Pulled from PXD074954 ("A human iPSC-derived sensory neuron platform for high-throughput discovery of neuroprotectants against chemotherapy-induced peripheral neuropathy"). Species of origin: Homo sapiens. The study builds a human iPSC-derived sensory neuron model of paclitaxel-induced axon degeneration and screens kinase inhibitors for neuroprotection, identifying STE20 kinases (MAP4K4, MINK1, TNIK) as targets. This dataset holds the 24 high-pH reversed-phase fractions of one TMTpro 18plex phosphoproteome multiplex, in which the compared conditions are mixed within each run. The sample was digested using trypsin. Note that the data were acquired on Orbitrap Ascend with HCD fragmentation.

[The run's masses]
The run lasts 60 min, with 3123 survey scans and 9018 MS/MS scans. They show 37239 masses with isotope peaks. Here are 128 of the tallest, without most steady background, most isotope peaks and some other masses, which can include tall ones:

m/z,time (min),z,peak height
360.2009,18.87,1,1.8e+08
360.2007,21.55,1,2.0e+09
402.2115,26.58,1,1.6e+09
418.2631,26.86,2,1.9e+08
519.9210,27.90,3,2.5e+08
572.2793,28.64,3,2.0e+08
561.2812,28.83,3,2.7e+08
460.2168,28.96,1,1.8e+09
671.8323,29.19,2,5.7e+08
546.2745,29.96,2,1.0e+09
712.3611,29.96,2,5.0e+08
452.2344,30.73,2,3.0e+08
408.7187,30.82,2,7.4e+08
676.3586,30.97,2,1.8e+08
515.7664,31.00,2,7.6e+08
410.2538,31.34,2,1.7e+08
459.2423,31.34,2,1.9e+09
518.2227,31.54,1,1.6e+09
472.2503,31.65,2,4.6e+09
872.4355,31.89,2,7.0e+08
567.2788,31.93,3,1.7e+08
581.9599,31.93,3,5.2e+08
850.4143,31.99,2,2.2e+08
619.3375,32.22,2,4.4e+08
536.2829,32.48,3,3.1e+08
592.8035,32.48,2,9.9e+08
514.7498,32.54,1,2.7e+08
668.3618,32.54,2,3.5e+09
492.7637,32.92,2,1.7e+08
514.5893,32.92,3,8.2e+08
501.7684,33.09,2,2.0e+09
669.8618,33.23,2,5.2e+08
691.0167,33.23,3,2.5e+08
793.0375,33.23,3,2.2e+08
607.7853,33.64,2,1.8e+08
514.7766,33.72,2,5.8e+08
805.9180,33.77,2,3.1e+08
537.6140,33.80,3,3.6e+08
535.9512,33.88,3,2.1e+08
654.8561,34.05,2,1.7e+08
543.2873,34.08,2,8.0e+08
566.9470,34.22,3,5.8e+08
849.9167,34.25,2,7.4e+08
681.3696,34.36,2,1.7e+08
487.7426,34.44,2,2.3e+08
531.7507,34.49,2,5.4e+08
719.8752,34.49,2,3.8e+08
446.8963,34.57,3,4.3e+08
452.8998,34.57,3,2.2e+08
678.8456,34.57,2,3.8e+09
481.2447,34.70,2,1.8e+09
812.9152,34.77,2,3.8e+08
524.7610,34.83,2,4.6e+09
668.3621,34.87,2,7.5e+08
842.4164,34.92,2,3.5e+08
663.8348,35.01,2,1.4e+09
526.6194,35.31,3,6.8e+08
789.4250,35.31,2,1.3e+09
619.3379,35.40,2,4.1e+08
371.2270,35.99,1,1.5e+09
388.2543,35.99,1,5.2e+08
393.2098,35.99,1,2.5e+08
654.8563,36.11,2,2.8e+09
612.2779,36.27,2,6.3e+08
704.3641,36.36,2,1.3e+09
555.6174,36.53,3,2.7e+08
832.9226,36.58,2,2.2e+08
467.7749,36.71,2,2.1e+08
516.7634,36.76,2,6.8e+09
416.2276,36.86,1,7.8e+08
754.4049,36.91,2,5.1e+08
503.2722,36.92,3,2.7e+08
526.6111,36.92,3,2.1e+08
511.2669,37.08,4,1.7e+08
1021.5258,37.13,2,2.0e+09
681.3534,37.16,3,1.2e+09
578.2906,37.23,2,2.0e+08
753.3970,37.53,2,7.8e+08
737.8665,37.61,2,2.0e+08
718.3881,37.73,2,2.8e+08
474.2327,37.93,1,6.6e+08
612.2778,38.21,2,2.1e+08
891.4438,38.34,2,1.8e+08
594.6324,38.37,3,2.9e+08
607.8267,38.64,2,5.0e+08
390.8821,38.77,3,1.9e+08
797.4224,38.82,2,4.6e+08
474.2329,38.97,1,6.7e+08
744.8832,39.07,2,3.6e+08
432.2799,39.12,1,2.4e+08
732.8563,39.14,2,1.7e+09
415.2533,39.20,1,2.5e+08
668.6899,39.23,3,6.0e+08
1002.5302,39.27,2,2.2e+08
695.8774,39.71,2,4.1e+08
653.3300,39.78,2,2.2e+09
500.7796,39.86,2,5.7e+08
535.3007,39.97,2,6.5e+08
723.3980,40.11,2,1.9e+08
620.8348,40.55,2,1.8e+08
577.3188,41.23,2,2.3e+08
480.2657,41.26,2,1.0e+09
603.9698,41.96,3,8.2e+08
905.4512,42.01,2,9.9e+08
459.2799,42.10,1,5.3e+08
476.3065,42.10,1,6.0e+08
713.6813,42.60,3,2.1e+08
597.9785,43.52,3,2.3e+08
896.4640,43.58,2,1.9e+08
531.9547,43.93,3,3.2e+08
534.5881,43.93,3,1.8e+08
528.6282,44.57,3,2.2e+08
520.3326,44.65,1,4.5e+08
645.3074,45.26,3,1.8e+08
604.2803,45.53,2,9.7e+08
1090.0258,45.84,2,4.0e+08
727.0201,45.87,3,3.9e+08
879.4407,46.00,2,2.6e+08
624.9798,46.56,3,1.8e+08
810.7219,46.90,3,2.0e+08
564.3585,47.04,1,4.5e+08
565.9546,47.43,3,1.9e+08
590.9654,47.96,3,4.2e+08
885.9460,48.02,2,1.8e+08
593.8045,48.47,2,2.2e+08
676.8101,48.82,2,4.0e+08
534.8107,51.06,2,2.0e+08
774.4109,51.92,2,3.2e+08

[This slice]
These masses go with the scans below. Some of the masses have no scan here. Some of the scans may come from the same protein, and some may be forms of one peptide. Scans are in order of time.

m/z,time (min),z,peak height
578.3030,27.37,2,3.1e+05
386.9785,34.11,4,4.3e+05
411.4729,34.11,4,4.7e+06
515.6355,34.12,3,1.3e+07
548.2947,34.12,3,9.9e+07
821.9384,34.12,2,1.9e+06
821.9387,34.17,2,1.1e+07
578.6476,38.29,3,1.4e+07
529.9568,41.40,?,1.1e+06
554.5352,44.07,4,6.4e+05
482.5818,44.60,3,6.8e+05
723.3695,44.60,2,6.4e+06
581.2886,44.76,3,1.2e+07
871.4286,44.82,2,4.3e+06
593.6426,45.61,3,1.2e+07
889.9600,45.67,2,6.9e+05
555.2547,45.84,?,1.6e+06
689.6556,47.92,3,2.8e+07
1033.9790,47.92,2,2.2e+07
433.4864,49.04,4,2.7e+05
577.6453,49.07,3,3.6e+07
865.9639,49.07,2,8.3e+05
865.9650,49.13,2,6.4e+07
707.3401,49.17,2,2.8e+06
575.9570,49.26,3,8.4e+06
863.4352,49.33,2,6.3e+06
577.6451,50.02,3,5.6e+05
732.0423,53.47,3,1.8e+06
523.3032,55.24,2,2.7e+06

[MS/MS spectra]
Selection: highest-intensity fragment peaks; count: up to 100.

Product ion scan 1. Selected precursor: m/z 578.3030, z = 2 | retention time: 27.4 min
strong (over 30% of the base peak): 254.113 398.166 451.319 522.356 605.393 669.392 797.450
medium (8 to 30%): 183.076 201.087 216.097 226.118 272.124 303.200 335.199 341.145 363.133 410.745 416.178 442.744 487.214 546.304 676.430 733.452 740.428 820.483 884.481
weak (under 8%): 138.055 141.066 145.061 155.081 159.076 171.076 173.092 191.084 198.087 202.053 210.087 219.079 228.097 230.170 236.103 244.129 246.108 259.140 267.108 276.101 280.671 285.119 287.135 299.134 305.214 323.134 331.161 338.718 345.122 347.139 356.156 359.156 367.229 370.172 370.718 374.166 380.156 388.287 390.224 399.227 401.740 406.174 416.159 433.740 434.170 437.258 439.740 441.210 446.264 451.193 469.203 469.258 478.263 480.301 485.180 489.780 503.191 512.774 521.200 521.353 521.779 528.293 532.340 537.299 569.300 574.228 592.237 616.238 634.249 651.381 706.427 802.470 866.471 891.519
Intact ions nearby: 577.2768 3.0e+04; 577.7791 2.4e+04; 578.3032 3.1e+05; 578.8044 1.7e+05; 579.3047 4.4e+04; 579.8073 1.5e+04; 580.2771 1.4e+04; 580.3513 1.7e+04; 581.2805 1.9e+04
What each peak is:
* 451.32 = y1 +K(+304.21)
* 522.36 = y2 +A
* 669.39 = y3 +M(+15.99)
* 740.43 = y4 +A
* 370.72 = y4 2+
* 797.45 = y5 +G
* 399.23 = y5 2+
* 884.48 = y6 +S
* 442.74 = y6 2+
* 478.26 = y7 2+ +A
* 521.78 = y8 2+ +S
* 201.09 = b2 +(+42.01)-AS
* 272.12 = b3 +A
* 359.16 = b4 +S
* 416.18 = b5 +G
* 487.21 = b6 +A
* 634.25 = b7 +M(+15.99)
* 605.39 = y3-CH4SO
* 651.38 = y3-H2O
* 676.43 = y4-CH4SO
* 338.72 = y4-CH4SO 2+
* 733.45 = y5-CH4SO
* 367.23 = y5-CH4SO 2+
* 820.48 = y6-CH4SO
* 866.47 = y6-H2O
* 410.75 = y6-CH4SO 2+
* 433.74 = y6-H2O 2+
* 891.52 = y7-CH4SO
* 446.26 = y7-CH4SO 2+
* 469.26 = y7-H2O 2+
* 489.78 = y8-CH4SO 2+
* 512.77 = y8-H2O 2+
* 183.08 = b2-H2O
* 254.11 = b3-H2O
* 341.15 = b4-H2O
* 398.17 = b5-H2O
* 469.20 = b6-H2O
* 616.24 = b7-H2O
* 173.09 = a2
* 244.13 = a3
* 331.16 = a4
* 546.30 = parent-CH4SO 2+
* 569.30 = parent-H2O 2+
* 141.07 = internal-SA-H2O
* 145.06 = internal-SG
* 159.08 = internal-SA
* 191.08 = internal-AM(+15.99)-CO
* 198.09 = internal-ASG-H2O
* 216.10 = internal-ASG
* 219.08 = internal-AM(+15.99)
* 228.10 = internal-SAS-H2O
* 246.11 = internal-SAS
* 276.10 = internal-GAM(+15.99)
* 287.14 = internal-ASGA
* 347.14 = internal-GAM(+15.99)A
* 363.13 = internal-SGAM(+15.99)
* 305.21 = cleaved tag
Call: (+42.01)-ASASGAM(+15.99)AK(+304.21)
Certainty: 99%

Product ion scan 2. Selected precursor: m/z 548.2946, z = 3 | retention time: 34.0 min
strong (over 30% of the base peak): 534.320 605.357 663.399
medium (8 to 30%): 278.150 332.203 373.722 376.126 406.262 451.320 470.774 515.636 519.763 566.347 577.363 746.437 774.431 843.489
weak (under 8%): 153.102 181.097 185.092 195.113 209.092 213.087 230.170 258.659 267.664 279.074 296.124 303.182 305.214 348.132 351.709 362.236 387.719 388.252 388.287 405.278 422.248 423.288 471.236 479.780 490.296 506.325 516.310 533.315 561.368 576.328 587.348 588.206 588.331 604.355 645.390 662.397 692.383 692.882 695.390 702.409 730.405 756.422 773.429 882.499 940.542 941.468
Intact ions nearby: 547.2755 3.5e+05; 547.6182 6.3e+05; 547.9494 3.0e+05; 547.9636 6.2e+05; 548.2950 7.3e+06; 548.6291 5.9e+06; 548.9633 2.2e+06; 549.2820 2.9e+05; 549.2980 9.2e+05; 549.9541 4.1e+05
What each peak is:
* 451.32 = y1 +K(+304.21)
* 566.35 = y2 +D
* 663.40 = y3 +P
* 332.20 = y3 2+
* 941.47 = y5 +PT(+79.97)
* 471.24 = y5 2+
* 519.76 = y6 2+ +P
* 406.26 = b1 +(+304.21)-T
* 534.32 = b2 +Q
* 605.36 = b3 +A
* 702.41 = b4 +P
* 645.39 = y3-H2O
* 746.44 = y4-H3PO4
* 373.72 = y4-H3PO4 2+
* 843.49 = y5-H3PO4
* 422.25 = y5-H3PO4 2+
* 940.54 = y6-H3PO4
* 470.77 = y6-H3PO4 2+
* 516.31 = b2-H2O
* 587.35 = b3-H2O
* 588.33 = b3-NH3
* 882.50 = b6-H3PO4
* 506.33 = a2
* 577.36 = a3
* 515.64 = parent-H3PO4 3+
* 185.09 = internal-PD-CO
* 195.11 = internal-PP
* 213.09 = internal-PD
* 279.07 = internal-PT(+79.97)
* 376.13 = internal-PPT(+79.97)
* 588.21 = internal-PPT(+79.97)PD
* 305.21 = cleaved tag
Call: (+304.21)-TQAPPT(+79.97)PDK(+304.21)
Certainty: 99%

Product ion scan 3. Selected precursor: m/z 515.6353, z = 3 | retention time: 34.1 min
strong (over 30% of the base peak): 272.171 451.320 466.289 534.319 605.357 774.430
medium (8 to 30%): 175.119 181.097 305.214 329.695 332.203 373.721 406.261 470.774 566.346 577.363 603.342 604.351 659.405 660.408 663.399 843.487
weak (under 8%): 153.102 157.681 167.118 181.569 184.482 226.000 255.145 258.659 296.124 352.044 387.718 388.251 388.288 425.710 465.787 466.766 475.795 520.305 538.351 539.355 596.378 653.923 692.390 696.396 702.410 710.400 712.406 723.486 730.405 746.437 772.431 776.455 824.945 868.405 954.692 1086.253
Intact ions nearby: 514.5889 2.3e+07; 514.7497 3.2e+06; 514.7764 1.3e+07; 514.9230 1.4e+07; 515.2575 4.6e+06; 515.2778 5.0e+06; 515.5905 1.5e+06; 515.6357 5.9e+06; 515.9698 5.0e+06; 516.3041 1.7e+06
Against scan 2, this peptide measures about 97.98 Da lighter. The peaks in common include that scan's b1, b2, b3, b4, y1, y2, y3 and y3 2+. Moved by the same mass, divided by the ion's charge: that scan's y5 to 843.49, y6 2+ to 470.77.
What each peak is:
* 451.32 = y1 +K(+304.21)
* 566.35 = y2 +D
* 663.40 = y3 +P
* 332.20 = y3 2+
* 746.44 = y4 +T(-18.01)
* 373.72 = y4 2+
* 843.49 = y5 +P
* 470.77 = y6 2+ +P
* 406.26 = b1 +(+304.21)-T
* 534.32 = b2 +Q
* 605.36 = b3 +A
* 702.41 = b4 +P
* 577.36 = a3
* 153.10 = internal-PT(-18.01)-CO
* 181.10 = internal-PT(-18.01)
* 296.12 = internal-T(-18.01)PD
* 305.21 = cleaved tag
Call: (+304.21)-TQAPPT(-18.01)PDK(+304.21)
Certainty: 90%

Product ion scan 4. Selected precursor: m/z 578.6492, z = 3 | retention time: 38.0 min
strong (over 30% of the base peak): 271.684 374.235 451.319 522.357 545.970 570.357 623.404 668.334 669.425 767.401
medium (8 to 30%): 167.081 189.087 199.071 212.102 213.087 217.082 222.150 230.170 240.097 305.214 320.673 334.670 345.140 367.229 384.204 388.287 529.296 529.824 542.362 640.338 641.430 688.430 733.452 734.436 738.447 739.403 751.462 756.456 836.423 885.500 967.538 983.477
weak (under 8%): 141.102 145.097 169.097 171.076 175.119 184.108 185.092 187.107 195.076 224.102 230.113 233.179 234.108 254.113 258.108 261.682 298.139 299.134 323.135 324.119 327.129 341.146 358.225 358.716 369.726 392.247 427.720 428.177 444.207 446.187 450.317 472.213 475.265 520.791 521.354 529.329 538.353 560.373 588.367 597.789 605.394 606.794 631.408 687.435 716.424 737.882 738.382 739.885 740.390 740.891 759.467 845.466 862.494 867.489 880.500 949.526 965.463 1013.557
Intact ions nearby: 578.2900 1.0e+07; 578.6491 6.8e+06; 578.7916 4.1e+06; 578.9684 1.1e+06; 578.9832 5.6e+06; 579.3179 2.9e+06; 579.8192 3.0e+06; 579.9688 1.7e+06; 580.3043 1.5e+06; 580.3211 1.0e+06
What each peak is:
* 451.32 = y1 +K(+304.21)
* 522.36 = y2 +A
* 261.68 = y2 2+
* 623.40 = y3 +T
* 751.46 = y4 +Q
* 880.50 = y5 +E
* 967.54 = y6 +S
* 472.21 = b1 +(+304.21)-S(+79.97)
* 668.33 = b3 +PV
* 767.40 = b4 +V
* 983.48 = b6 +SE
* 605.39 = y3-H2O
* 733.45 = y4-H2O
* 734.44 = y4-NH3
* 367.23 = y4-H2O 2+
* 862.49 = y5-H2O
* 949.53 = y6-H2O
* 475.27 = y6-H2O 2+
* 570.36 = b3-H3PO4
* 669.43 = b4-H3PO4
* 756.46 = b5-H3PO4
* 836.42 = b5-H2O
* 885.50 = b6-H3PO4
* 965.46 = b6-H2O
* 1013.56 = b7-H3PO4
* 640.34 = a3
* 739.40 = a4
* 169.10 = internal-VS-H2O
* 187.11 = internal-VS
* 189.09 = internal-SE-CO
* 199.07 = internal-SE-H2O
* 212.10 = internal-QT-H2O
* 217.08 = internal-SE
* 230.11 = internal-QT
* 240.10 = internal-EQ-H2O
* 258.11 = internal-EQ
* 327.13 = internal-SEQ-H2O
* 345.14 = internal-SEQ
* 444.21 = internal-VSEQ
* 446.19 = internal-SEQT
* 305.21 = cleaved tag
Call: (+304.21)-S(+79.97)PVVSEQTAK(+304.21)
Certainty: 99%

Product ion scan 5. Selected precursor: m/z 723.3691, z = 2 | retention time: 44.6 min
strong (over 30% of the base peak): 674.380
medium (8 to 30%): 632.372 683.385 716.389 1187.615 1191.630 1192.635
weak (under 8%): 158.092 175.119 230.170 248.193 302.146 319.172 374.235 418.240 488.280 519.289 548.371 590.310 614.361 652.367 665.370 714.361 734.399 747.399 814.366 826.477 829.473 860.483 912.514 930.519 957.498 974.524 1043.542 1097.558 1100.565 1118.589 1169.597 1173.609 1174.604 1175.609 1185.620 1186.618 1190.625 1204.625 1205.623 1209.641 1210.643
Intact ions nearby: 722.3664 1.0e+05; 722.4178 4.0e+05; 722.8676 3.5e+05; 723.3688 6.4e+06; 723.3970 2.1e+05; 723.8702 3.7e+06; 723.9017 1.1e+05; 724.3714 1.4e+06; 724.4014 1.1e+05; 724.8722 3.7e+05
What each peak is:
* 175.12 = y1 +R
* 319.17 = y3 +GS
* 418.24 = y4 +V
* 519.29 = y5 +T
* 632.37 = y6 +I
* 747.40 = y7 +D
* 860.48 = y8 +L
* 974.52 = y9 +N
* 814.37 = b4
* 158.09 = y1-NH3
* 302.15 = y3-NH3
* 614.36 = y6-H2O
* 957.50 = y9-NH3
* 488.28 = b2-H3PO4
* 716.39 = b4-H3PO4
* 829.47 = b5-H3PO4
* 930.52 = b6-H3PO4
* 674.38 = parent-H3PO4 2+
* 714.36 = parent-H2O 2+
Call: (+304.21)-S(+79.97)NLDITVGSR
Certainty: 99%

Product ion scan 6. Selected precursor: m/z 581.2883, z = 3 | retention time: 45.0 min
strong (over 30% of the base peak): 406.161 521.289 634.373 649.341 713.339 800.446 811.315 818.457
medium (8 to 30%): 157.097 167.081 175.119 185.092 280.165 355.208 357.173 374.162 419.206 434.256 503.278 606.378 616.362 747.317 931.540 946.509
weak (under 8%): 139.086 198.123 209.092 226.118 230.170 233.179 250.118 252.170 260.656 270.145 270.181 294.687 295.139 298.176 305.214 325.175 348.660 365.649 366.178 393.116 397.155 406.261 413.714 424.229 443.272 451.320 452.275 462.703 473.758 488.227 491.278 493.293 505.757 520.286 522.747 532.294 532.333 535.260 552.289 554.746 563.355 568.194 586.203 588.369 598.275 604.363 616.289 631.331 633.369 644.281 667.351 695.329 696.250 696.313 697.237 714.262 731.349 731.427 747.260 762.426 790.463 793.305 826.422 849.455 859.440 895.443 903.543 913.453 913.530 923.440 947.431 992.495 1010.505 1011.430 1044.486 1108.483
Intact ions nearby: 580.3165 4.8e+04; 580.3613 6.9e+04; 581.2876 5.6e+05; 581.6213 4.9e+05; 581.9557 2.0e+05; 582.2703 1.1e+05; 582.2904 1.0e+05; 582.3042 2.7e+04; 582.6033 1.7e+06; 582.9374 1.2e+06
What each peak is:
* 175.12 = y1 +R
* 419.21 = y3 +PM(+15.99)
* 586.20 = y4 +S(+79.97)
* 714.26 = y5 +Q
* 811.32 = y6 +P
* 406.16 = y6 2+
* 462.70 = y7 2+ +L
* 1011.43 = y8 +S
* 1108.48 = y9 +P
* 554.75 = y9 2+
* 434.26 = b1 +(+304.21)-E
* 521.29 = b2 +S
* 634.37 = b3 +I
* 731.43 = b4 +P
* 818.46 = b5 +S
* 931.54 = b6 +L
* 355.21 = y3-CH4SO
* 488.23 = y4-H3PO4
* 568.19 = y4-H2O
* 616.29 = y5-H3PO4
* 696.25 = y5-H2O
* 697.24 = y5-NH3
* 713.34 = y6-H3PO4
* 747.32 = y6-CH4SO
* 793.31 = y6-H2O
* 357.17 = y6-H3PO4 2+
* 374.16 = y6-CH4SO 2+
* 397.16 = y6-H2O 2+
* 826.42 = y7-H3PO4
* 413.71 = y7-H3PO4 2+
* 913.45 = y8-H3PO4
* 947.43 = y8-CH4SO
* 1010.51 = y9-H3PO4
* 1044.49 = y9-CH4SO
* 505.76 = y9-H3PO4 2+
* 522.75 = y9-CH4SO 2+
* 503.28 = b2-H2O
* 616.36 = b3-H2O
* 800.45 = b5-H2O
* 913.53 = b6-H2O
* 406.26 = a1
* 493.29 = a2
* 606.38 = a3
* 790.46 = a5
* 903.54 = a6
* 157.10 = internal-PS-CO
* 167.08 = internal-PS-H2O
* 185.09 = internal-PS
* 198.12 = internal-PQ-CO
* 226.12 = internal-PQ
* 280.17 = internal-SIP-H2O
* 298.18 = internal-SIP
* 393.12 = internal-PQS(+79.97)
* 305.21 = cleaved tag
Call: (+304.21)-ESIPSLPQS(+79.97)PM(+15.99)R
Certainty: 99%

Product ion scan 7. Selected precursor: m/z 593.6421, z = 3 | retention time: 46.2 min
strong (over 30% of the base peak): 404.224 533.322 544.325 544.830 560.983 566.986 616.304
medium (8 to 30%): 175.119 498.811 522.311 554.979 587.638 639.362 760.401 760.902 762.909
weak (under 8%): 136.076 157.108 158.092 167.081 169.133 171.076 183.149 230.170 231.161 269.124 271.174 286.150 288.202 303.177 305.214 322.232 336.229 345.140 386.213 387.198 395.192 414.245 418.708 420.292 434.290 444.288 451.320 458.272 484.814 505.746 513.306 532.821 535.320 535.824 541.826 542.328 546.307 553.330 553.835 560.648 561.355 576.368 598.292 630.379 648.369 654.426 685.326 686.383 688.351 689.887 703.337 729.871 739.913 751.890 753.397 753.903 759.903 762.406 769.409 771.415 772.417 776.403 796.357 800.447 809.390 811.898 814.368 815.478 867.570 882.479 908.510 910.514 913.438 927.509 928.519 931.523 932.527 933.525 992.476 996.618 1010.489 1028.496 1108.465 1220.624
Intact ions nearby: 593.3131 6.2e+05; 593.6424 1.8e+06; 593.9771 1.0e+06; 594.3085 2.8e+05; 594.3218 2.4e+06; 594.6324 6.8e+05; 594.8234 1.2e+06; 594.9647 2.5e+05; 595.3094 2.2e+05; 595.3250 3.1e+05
What each peak is:
* 175.12 = y1 +R
* 303.18 = y2 +Q
* 404.22 = y3 +T
* 616.30 = y5 +PD
* 1108.47 = y9
* 231.16 = b1 2+ +(+304.21)-R
* 336.23 = b3 2+ +PL
* 867.57 = b5 +PV
* 434.29 = b5 2+
* 996.62 = b6 +E
* 498.81 = b6 2+
* 688.35 = b9 2+ +S(+79.97)PD
* 157.11 = y1-H2O
* 158.09 = y1-NH3
* 286.15 = y2-NH3
* 386.21 = y3-H2O
* 387.20 = y3-NH3
* 598.29 = y5-H2O
* 685.33 = y6-H3PO4
* 814.37 = y7-H3PO4
* 913.44 = y8-H3PO4
* 1010.49 = y9-H3PO4
* 505.75 = y9-H3PO4 2+
* 1220.62 = y11-H3PO4
* 271.17 = b2-NH3 2+
* 654.43 = b3-NH3
* 533.32 = b7-H3PO4 2+
* 639.36 = b9-H3PO4 2+
* 689.89 = b10-H3PO4 2+
* 729.87 = b10-H2O 2+
* 560.98 = parent-H3PO4 3+
* 587.64 = parent-H2O 3+
* 345.14 = internal-DTQ
* 305.21 = cleaved tag
Call: (+304.21)-RPLPVES(+79.97)PDTQR
Certainty: 99%

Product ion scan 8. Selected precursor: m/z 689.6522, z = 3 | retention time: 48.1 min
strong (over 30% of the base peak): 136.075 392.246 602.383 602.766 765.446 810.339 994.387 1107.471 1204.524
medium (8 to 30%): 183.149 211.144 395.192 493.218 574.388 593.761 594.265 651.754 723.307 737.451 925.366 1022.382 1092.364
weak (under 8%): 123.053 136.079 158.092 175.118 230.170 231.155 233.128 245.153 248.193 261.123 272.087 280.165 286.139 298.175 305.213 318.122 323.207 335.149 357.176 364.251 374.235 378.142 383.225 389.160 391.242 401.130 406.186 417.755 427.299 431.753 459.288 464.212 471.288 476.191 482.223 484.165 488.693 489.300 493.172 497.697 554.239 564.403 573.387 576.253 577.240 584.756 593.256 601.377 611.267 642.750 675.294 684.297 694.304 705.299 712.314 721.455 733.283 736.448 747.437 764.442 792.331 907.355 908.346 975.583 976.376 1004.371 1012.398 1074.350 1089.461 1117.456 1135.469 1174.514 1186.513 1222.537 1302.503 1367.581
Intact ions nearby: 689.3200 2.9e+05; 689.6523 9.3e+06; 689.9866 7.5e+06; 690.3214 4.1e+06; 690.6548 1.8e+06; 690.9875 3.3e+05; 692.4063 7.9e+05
What each peak is:
* 175.12 = y1 +R
* 335.15 = y2 +C(+57.02)
* 406.19 = y3 +A
* 493.22 = y4 +S
* 594.27 = y5 +T
* 723.31 = y6 +E
* 810.34 = y7 +S
* 925.37 = y8 +D
* 1092.36 = y9 +S(+79.97)
* 1302.50 = y11 +PL
* 651.75 = y11 2+
* 733.28 = y12 2+ +Y
* 392.25 = b1 +(+304.21)-S
* 489.30 = b2 +P
* 602.38 = b3 +I
* 765.45 = b4 +Y
* 975.58 = b6 +PL
* 158.09 = y1-NH3
* 318.12 = y2-NH3
* 389.16 = y3-NH3
* 476.19 = y4-NH3
* 576.25 = y5-H2O
* 577.24 = y5-NH3
* 705.30 = y6-H2O
* 792.33 = y7-H2O
* 907.36 = y8-H2O
* 908.35 = y8-NH3
* 994.39 = y9-H3PO4
* 1074.35 = y9-H2O
* 497.70 = y9-H3PO4 2+
* 1107.47 = y10-H3PO4
* 554.24 = y10-H3PO4 2+
* 1204.52 = y11-H3PO4
* 602.77 = y11-H3PO4 2+
* 642.75 = y11-H2O 2+
* 1367.58 = y12-H3PO4
* 684.30 = y12-H3PO4 2+
* 471.29 = b2-H2O
* 747.44 = b4-H2O
* 364.25 = a1
* 574.39 = a3
* 737.45 = a4
* 183.15 = internal-PI-CO
* 211.14 = internal-PI
* 233.13 = internal-YP-CO
* 261.12 = internal-YP
* 378.14 = internal-PLS(+79.97)
* 493.17 = internal-PLS(+79.97)D
* 136.08 = imm. Y
* 305.21 = cleaved tag
Call: (+304.21)-SPIYPLS(+79.97)DSETSAC(+57.02)R
Certainty: 99%

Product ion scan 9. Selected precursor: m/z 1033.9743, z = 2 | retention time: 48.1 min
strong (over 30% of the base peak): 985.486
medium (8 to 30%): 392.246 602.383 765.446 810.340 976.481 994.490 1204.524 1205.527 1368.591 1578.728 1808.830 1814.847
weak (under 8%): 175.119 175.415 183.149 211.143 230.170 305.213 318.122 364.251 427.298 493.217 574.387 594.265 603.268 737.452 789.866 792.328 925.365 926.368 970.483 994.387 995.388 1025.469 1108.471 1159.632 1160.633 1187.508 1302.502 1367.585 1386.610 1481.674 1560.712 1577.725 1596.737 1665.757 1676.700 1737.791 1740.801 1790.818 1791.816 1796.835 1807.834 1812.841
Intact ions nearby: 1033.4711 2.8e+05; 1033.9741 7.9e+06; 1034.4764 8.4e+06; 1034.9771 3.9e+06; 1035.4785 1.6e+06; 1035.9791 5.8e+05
The same neutral mass as scan 8, in a different charge state and at about the same time. Shared peaks include that scan's b3, b4, y1, y4, y5, y7, y8 and y11.
What each peak is:
* 175.12 = y1 +R
* 493.22 = y4 +SAC(+57.02)
* 594.27 = y5 +T
* 810.34 = y7 +SE
* 925.37 = y8 +D
* 1302.50 = y11 +PLS(+79.97)
* 392.25 = b1 +(+304.21)-S
* 602.38 = b3 +PI
* 765.45 = b4 +Y
* 318.12 = y2-NH3
* 792.33 = y7-H2O
* 994.39 = y9-H3PO4
* 1204.52 = y11-H3PO4
* 1367.59 = y12-H3PO4
* 1577.73 = y14-H3PO4
* 1159.63 = b8-H3PO4
* 364.25 = a1
* 574.39 = a3
* 737.45 = a4
* 1025.47 = parent-NH3 2+
* 305.21 = cleaved tag
* 995.39 = y9-H3PO4 iso1
* 1160.63 = b8-H3PO4 iso1
* 1205.53 = y11-H3PO4 iso1
Call: (+304.21)-SPIYPLS(+79.97)DSETSAC(+57.02)R
Certainty: 99%

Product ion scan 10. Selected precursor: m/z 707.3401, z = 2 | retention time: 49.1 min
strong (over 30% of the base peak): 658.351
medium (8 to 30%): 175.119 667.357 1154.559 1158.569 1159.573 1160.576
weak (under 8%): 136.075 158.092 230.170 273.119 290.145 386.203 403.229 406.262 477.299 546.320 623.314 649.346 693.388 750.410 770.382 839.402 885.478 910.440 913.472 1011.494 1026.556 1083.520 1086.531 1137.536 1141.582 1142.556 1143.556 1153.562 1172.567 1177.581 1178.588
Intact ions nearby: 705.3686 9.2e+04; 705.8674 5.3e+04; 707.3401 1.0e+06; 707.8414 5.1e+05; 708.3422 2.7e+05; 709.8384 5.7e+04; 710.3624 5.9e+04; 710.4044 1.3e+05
What each peak is:
* 175.12 = y1 +R
* 290.15 = y2 +D
* 403.23 = y3 +L
* 623.31 = y5 +GY
* 770.38 = y6 +F
* 406.26 = b1 +(+304.21)-T
* 477.30 = b2 +A
* 158.09 = y1-NH3
* 273.12 = y2-NH3
* 386.20 = y3-NH3
* 839.40 = y7-H3PO4
* 910.44 = y8-H3PO4
* 546.32 = b3-H3PO4
* 693.39 = b4-H3PO4
* 750.41 = b5-H3PO4
* 913.47 = b6-H3PO4
* 1026.56 = b7-H3PO4
* 1141.58 = b8-H3PO4
* 658.35 = parent-H3PO4 2+
* 136.08 = imm. Y
Call: (+304.21)-TAS(+79.97)FGYLDR
Certainty: 99%

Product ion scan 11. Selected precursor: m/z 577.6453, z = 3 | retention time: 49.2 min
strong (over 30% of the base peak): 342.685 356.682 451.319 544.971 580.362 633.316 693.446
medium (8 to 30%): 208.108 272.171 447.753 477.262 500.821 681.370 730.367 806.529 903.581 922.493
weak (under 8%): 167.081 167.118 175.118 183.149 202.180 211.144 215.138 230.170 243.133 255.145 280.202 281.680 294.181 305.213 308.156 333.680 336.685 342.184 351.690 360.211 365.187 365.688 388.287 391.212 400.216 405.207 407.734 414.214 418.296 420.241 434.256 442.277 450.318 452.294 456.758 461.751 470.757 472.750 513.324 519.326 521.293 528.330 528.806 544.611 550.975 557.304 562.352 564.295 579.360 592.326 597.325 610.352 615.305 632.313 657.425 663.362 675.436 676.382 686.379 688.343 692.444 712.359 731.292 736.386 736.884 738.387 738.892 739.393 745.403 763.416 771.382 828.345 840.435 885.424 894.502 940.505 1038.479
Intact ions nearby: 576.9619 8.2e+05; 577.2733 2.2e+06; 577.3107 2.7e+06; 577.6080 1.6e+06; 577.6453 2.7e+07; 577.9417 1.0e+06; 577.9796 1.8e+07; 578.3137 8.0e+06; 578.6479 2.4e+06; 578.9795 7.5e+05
What each peak is:
* 451.32 = y1 +K(+304.21)
* 580.36 = y2 +E
* 693.45 = y3 +L
* 806.53 = y4 +L
* 903.58 = y5 +P
* 452.29 = y5 2+
* 500.82 = y6 2+ +P
* 420.24 = b1 +(+304.21)-D
* 477.26 = b2 +G
* 564.30 = b3 +S
* 731.29 = b4 +S(+79.97)
* 828.35 = b5 +P
* 1038.48 = b7 +PL
* 562.35 = y2-H2O
* 281.68 = y2-H2O 2+
* 675.44 = y3-H2O
* 633.32 = b4-H3PO4
* 730.37 = b5-H3PO4
* 940.51 = b7-H3PO4
* 305.21 = cleaved tag
Call: (+304.21)-DGSS(+79.97)PPLLEK(+304.21)
Certainty: 95%

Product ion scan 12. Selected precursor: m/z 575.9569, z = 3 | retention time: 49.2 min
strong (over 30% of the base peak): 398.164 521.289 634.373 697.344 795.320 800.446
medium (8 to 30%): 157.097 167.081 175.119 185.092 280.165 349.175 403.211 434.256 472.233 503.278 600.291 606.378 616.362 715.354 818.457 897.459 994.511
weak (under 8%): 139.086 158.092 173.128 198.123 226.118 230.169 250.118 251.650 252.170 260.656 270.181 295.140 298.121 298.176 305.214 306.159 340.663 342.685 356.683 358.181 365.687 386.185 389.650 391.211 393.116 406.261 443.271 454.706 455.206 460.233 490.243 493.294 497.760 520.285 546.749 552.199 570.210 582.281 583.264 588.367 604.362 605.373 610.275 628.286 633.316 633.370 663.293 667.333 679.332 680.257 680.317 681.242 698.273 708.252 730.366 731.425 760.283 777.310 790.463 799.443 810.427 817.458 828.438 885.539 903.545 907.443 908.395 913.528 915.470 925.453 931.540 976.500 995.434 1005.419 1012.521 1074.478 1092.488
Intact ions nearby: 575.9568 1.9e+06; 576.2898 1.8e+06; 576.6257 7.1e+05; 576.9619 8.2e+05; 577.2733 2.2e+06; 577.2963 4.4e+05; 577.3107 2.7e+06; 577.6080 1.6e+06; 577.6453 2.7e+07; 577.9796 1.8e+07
Compared with scan 6, the neutral mass is about 15.99 Da lighter. Shared peaks include that scan's b1, b2, b3, b4, b5, b6 and y1. Moved by the same mass, divided by the ion's charge: that scan's y3 to 403.21, y4 to 570.21, y5 to 698.27, y6 to 795.32, y6 2+ to 398.16.
What each peak is:
* 175.12 = y1 +R
* 306.16 = y2 +M
* 403.21 = y3 +P
* 570.21 = y4 +S(+79.97)
* 698.27 = y5 +Q
* 795.32 = y6 +P
* 398.16 = y6 2+
* 454.71 = y7 2+ +L
* 995.43 = y8 +S
* 1092.49 = y9 +P
* 546.75 = y9 2+
* 434.26 = b1 +(+304.21)-E
* 521.29 = b2 +S
* 634.37 = b3 +I
* 731.43 = b4 +P
* 818.46 = b5 +S
* 931.54 = b6 +L
* 158.09 = y1-NH3
* 386.19 = y3-NH3
* 472.23 = y4-H3PO4
* 552.20 = y4-H2O
* 600.29 = y5-H3PO4
* 680.26 = y5-H2O
* 681.24 = y5-NH3
* 697.34 = y6-H3PO4
* 777.31 = y6-H2O
* 349.18 = y6-H3PO4 2+
* 389.65 = y6-NH3 2+
* 810.43 = y7-H3PO4
* 897.46 = y8-H3PO4
* 994.51 = y9-H3PO4
* 1074.48 = y9-H2O
* 497.76 = y9-H3PO4 2+
* 503.28 = b2-H2O
* 616.36 = b3-H2O
* 800.45 = b5-H2O
* 913.53 = b6-H2O
* 406.26 = a1
* 493.29 = a2
* 606.38 = a3
* 790.46 = a5
* 903.55 = a6
* 157.10 = internal-PS-CO
* 167.08 = internal-PS-H2O
* 185.09 = internal-PS
* 198.12 = internal-PQ-CO
* 226.12 = internal-PQ
* 280.17 = internal-SIP-H2O
* 298.18 = internal-SIP
* 393.12 = internal-PQS(+79.97)
* 305.21 = cleaved tag
Call: (+304.21)-ESIPSLPQS(+79.97)PMR
Certainty: 99%

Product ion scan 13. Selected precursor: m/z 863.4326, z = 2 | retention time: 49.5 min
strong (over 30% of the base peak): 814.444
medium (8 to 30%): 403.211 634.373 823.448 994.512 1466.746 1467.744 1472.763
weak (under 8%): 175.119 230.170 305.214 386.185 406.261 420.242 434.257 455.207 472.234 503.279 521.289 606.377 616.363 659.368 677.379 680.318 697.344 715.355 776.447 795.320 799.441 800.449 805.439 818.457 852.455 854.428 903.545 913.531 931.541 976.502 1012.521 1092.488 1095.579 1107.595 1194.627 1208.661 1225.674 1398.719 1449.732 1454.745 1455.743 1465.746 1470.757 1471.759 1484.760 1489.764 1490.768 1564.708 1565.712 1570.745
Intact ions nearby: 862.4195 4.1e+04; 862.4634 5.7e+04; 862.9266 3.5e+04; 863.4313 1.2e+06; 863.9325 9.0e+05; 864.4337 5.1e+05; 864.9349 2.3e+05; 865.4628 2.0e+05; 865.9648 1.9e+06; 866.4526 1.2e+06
Same neutral mass as scan 12, at another charge and at about the same time. Shared peaks include scan 12's b2, b3, b5, b6, y1, y3, y6 and y9.
What each peak is:
* 175.12 = y1 +R
* 403.21 = y3 +PM
* 795.32 = y6 +PQS(+79.97)
* 1092.49 = y9 +PSL
* 434.26 = b1 +(+304.21)-E
* 521.29 = b2 +S
* 634.37 = b3 +I
* 818.46 = b5 +PS
* 931.54 = b6 +L
* 386.19 = y3-NH3
* 472.23 = y4-H3PO4
* 697.34 = y6-H3PO4
* 994.51 = y9-H3PO4
* 1107.60 = y10-H3PO4
* 1194.63 = y11-H3PO4
* 503.28 = b2-H2O
* 616.36 = b3-H2O
* 800.45 = b5-H2O
* 913.53 = b6-H2O
* 1225.67 = b9-H3PO4
* 406.26 = a1
* 606.38 = a3
* 903.55 = a6
* 814.44 = parent-H3PO4 2+
* 854.43 = parent-H2O 2+
* 305.21 = cleaved tag
Call: (+304.21)-ESIPSLPQS(+79.97)PMR
Certainty: 99%

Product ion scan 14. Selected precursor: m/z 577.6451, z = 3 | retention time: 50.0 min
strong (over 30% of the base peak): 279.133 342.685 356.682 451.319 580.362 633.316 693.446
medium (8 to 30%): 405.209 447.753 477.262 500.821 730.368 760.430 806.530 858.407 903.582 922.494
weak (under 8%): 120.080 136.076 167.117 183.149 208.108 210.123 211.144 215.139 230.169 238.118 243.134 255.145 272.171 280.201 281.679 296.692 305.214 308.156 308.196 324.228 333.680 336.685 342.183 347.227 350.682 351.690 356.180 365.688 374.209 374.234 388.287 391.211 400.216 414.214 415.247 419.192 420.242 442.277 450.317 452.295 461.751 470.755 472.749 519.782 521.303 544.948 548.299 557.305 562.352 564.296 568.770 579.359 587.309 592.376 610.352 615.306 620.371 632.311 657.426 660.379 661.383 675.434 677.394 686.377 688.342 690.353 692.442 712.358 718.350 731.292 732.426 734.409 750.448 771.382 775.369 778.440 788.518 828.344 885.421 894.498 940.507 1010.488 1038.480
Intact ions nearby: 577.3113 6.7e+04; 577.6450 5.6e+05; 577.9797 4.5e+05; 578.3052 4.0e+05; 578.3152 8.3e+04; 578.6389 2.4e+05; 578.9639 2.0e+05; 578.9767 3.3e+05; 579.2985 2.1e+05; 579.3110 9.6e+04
Same precursor as scan 11. Shared peaks include scan 11's b7, y1, y2, y3, y4, y5, y5 2+ and y6 2+.
What each peak is:
* 451.32 = y1 +K(+304.21)
* 580.36 = y2 +E
* 693.45 = y3 +L
* 347.23 = y3 2+
* 806.53 = y4 +L
* 903.58 = y5 +P
* 452.30 = y5 2+
* 500.82 = y6 2+ +P
* 420.24 = b1 +(+304.21)-D
* 477.26 = b2 +G
* 564.30 = b3 +S
* 731.29 = b4 +S(+79.97)
* 828.34 = b5 +P
* 1038.48 = b7 +PL
* 562.35 = y2-H2O
* 281.68 = y2-H2O 2+
* 675.43 = y3-H2O
* 788.52 = y4-H2O
* 633.32 = b4-H3PO4
* 730.37 = b5-H3PO4
* 940.51 = b7-H3PO4
* 1010.49 = a7
* 308.20 = internal-PPL
* 324.23 = internal-PLL
* 305.21 = cleaved tag
Call: (+304.21)-DGSS(+79.97)PPLLEK(+304.21)
Certainty: 98%

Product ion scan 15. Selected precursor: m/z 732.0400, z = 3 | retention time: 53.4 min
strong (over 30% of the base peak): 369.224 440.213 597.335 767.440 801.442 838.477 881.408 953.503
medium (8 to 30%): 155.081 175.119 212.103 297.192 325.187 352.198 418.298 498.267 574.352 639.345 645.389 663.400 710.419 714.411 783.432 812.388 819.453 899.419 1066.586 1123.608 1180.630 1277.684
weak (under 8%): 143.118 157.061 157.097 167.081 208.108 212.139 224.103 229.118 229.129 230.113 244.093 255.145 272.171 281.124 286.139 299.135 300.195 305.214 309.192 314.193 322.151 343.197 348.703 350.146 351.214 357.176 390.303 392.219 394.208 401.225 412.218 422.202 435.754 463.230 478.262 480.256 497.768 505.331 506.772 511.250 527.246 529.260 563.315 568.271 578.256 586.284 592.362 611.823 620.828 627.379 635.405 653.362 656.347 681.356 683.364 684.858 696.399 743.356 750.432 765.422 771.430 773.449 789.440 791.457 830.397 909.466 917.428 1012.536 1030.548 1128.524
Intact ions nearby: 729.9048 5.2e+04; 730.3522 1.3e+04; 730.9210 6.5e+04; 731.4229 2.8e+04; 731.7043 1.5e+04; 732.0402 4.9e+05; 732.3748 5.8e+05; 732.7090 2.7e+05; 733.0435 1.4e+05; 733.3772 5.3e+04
What each peak is:
* 175.12 = y1 +R
* 272.17 = y2 +P
* 369.22 = y3 +P
* 498.27 = y4 +E
* 597.34 = y5 +V
* 710.42 = y6 +L
* 767.44 = y7 +G
* 838.48 = y8 +A
* 953.50 = y9 +D
* 1066.59 = y10 +L
* 1123.61 = y11 +G
* 1180.63 = y12 +G
* 1277.68 = y13 +P
* 639.35 = y13 2+
* 418.30 = b1 +(+304.21)-L
* 505.33 = b2 +S
* 592.36 = b3 +S
* 663.40 = b4 +A
* 750.43 = b5 +S
* 917.43 = b6 +S(+79.97)
* 1128.52 = b9 +PGG
* 255.15 = y2-NH3
* 351.21 = y3-H2O
* 352.20 = y3-NH3
* 480.26 = y4-H2O
* 574.35 = b3-H2O
* 645.39 = b4-H2O
* 819.45 = b6-H3PO4
* 899.42 = b6-H2O
* 1030.55 = b9-H3PO4
* 390.30 = a1
* 635.41 = a4
* 155.08 = internal-PG
* 212.10 = internal-PGG
* 229.12 = internal-LD
* 244.09 = internal-DAG
* 286.14 = internal-GLD
* 325.19 = internal-PGGL
* 357.18 = internal-GLDA
* 440.21 = internal-PGGLD
* 511.25 = internal-PGGLDA
* 305.21 = cleaved tag
Call: (+304.21)-LSSASS(+79.97)PGGLDAGLVEPPR
Certainty: 80%
Other candidates: (+304.21)-LSSAS(+79.97)SPGGLDAGLVEPPR, 15%

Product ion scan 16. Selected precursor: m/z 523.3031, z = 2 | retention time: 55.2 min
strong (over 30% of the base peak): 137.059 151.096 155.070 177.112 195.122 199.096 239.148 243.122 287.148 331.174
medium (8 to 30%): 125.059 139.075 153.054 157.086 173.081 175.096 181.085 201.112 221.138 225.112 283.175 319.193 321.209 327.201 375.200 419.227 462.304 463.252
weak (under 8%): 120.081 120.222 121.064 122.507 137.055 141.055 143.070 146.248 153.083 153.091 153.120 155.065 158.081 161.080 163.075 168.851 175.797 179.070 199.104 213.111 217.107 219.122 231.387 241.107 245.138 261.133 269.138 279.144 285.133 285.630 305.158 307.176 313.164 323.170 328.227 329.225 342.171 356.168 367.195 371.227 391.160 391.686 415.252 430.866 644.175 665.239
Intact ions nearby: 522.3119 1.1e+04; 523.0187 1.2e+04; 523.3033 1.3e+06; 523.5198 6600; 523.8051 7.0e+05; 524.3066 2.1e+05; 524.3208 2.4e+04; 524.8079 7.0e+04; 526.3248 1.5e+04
What each peak is: no ion series assigned
Call: unknown

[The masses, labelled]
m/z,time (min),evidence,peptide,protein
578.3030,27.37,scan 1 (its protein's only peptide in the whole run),(+42.01)-ASASGAM(+15.99)AK(+304.21),VAPA (rests on one peptide)
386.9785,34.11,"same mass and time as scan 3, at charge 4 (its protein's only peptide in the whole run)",(+304.21)-TQAPPT(-18.01)PDK(+304.21),SLC12A7 (rests on one peptide)
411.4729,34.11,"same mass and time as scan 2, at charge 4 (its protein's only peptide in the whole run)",(+304.21)-TQAPPT(+79.97)PDK(+304.21),SLC12A7 (rests on one peptide)
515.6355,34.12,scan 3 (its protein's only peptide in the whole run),(+304.21)-TQAPPT(-18.01)PDK(+304.21),SLC12A7 (rests on one peptide)
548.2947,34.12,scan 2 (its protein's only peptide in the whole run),(+304.21)-TQAPPT(+79.97)PDK(+304.21),SLC12A7 (rests on one peptide)
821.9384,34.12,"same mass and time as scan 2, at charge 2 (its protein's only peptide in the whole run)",(+304.21)-TQAPPT(+79.97)PDK(+304.21),SLC12A7 (rests on one peptide)
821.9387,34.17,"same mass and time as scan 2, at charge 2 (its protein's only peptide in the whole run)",(+304.21)-TQAPPT(+79.97)PDK(+304.21),SLC12A7 (rests on one peptide)
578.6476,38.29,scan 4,(+304.21)-S(+79.97)PVVSEQTAK(+304.21),KMT2C
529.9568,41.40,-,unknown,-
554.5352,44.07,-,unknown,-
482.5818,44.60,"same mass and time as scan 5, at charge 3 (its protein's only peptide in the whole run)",(+304.21)-S(+79.97)NLDITVGSR,PI4KA (rests on one peptide)
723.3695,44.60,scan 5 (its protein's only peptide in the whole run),(+304.21)-S(+79.97)NLDITVGSR,PI4KA (rests on one peptide)
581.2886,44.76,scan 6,(+304.21)-ESIPSLPQS(+79.97)PM(+15.99)R,KMT2C
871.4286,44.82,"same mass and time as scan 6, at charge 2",(+304.21)-ESIPSLPQS(+79.97)PM(+15.99)R,KMT2C
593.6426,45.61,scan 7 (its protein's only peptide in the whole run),(+304.21)-RPLPVES(+79.97)PDTQR,KLF3 (rests on one peptide)
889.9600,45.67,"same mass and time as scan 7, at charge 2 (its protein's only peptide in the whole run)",(+304.21)-RPLPVES(+79.97)PDTQR,KLF3 (rests on one peptide)
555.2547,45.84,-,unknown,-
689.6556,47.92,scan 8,(+304.21)-SPIYPLS(+79.97)DSETSAC(+57.02)R,DENND2B
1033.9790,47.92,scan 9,(+304.21)-SPIYPLS(+79.97)DSETSAC(+57.02)R,DENND2B
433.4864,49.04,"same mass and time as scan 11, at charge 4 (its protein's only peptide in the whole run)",(+304.21)-DGSS(+79.97)PPLLEK(+304.21),BCOR (rests on one peptide)
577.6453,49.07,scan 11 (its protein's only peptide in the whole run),(+304.21)-DGSS(+79.97)PPLLEK(+304.21),BCOR (rests on one peptide)
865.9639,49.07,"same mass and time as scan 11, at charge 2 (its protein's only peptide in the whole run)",(+304.21)-DGSS(+79.97)PPLLEK(+304.21),BCOR (rests on one peptide)
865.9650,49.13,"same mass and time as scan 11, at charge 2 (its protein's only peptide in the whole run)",(+304.21)-DGSS(+79.97)PPLLEK(+304.21),BCOR (rests on one peptide)
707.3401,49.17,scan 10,(+304.21)-TAS(+79.97)FGYLDR,DENND2B
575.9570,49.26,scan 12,(+304.21)-ESIPSLPQS(+79.97)PMR,KMT2C
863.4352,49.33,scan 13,(+304.21)-ESIPSLPQS(+79.97)PMR,KMT2C
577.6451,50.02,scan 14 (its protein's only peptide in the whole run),(+304.21)-DGSS(+79.97)PPLLEK(+304.21),BCOR (rests on one peptide)
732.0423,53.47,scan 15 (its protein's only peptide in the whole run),(+304.21)-LSSASS(+79.97)PGGLDAGLVEPPR (site uncertain),NPAS3 (rests on one peptide)
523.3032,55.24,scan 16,unknown,-

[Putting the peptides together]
- Scans 4, 6, 12 and 13: 2 peptides of Histone-lysine N-methyltransferase 2C (KMT2C, Q8NEZ4). These scans cover residues 1987-1996 and 4259-4270 of its 4911 residues.
- Scans 8, 9 and 10: 2 peptides of DENN domain-containing protein 2B (DENND2B, P78524). These scans cover residues 42-56 and 96-104 of its 1137 residues.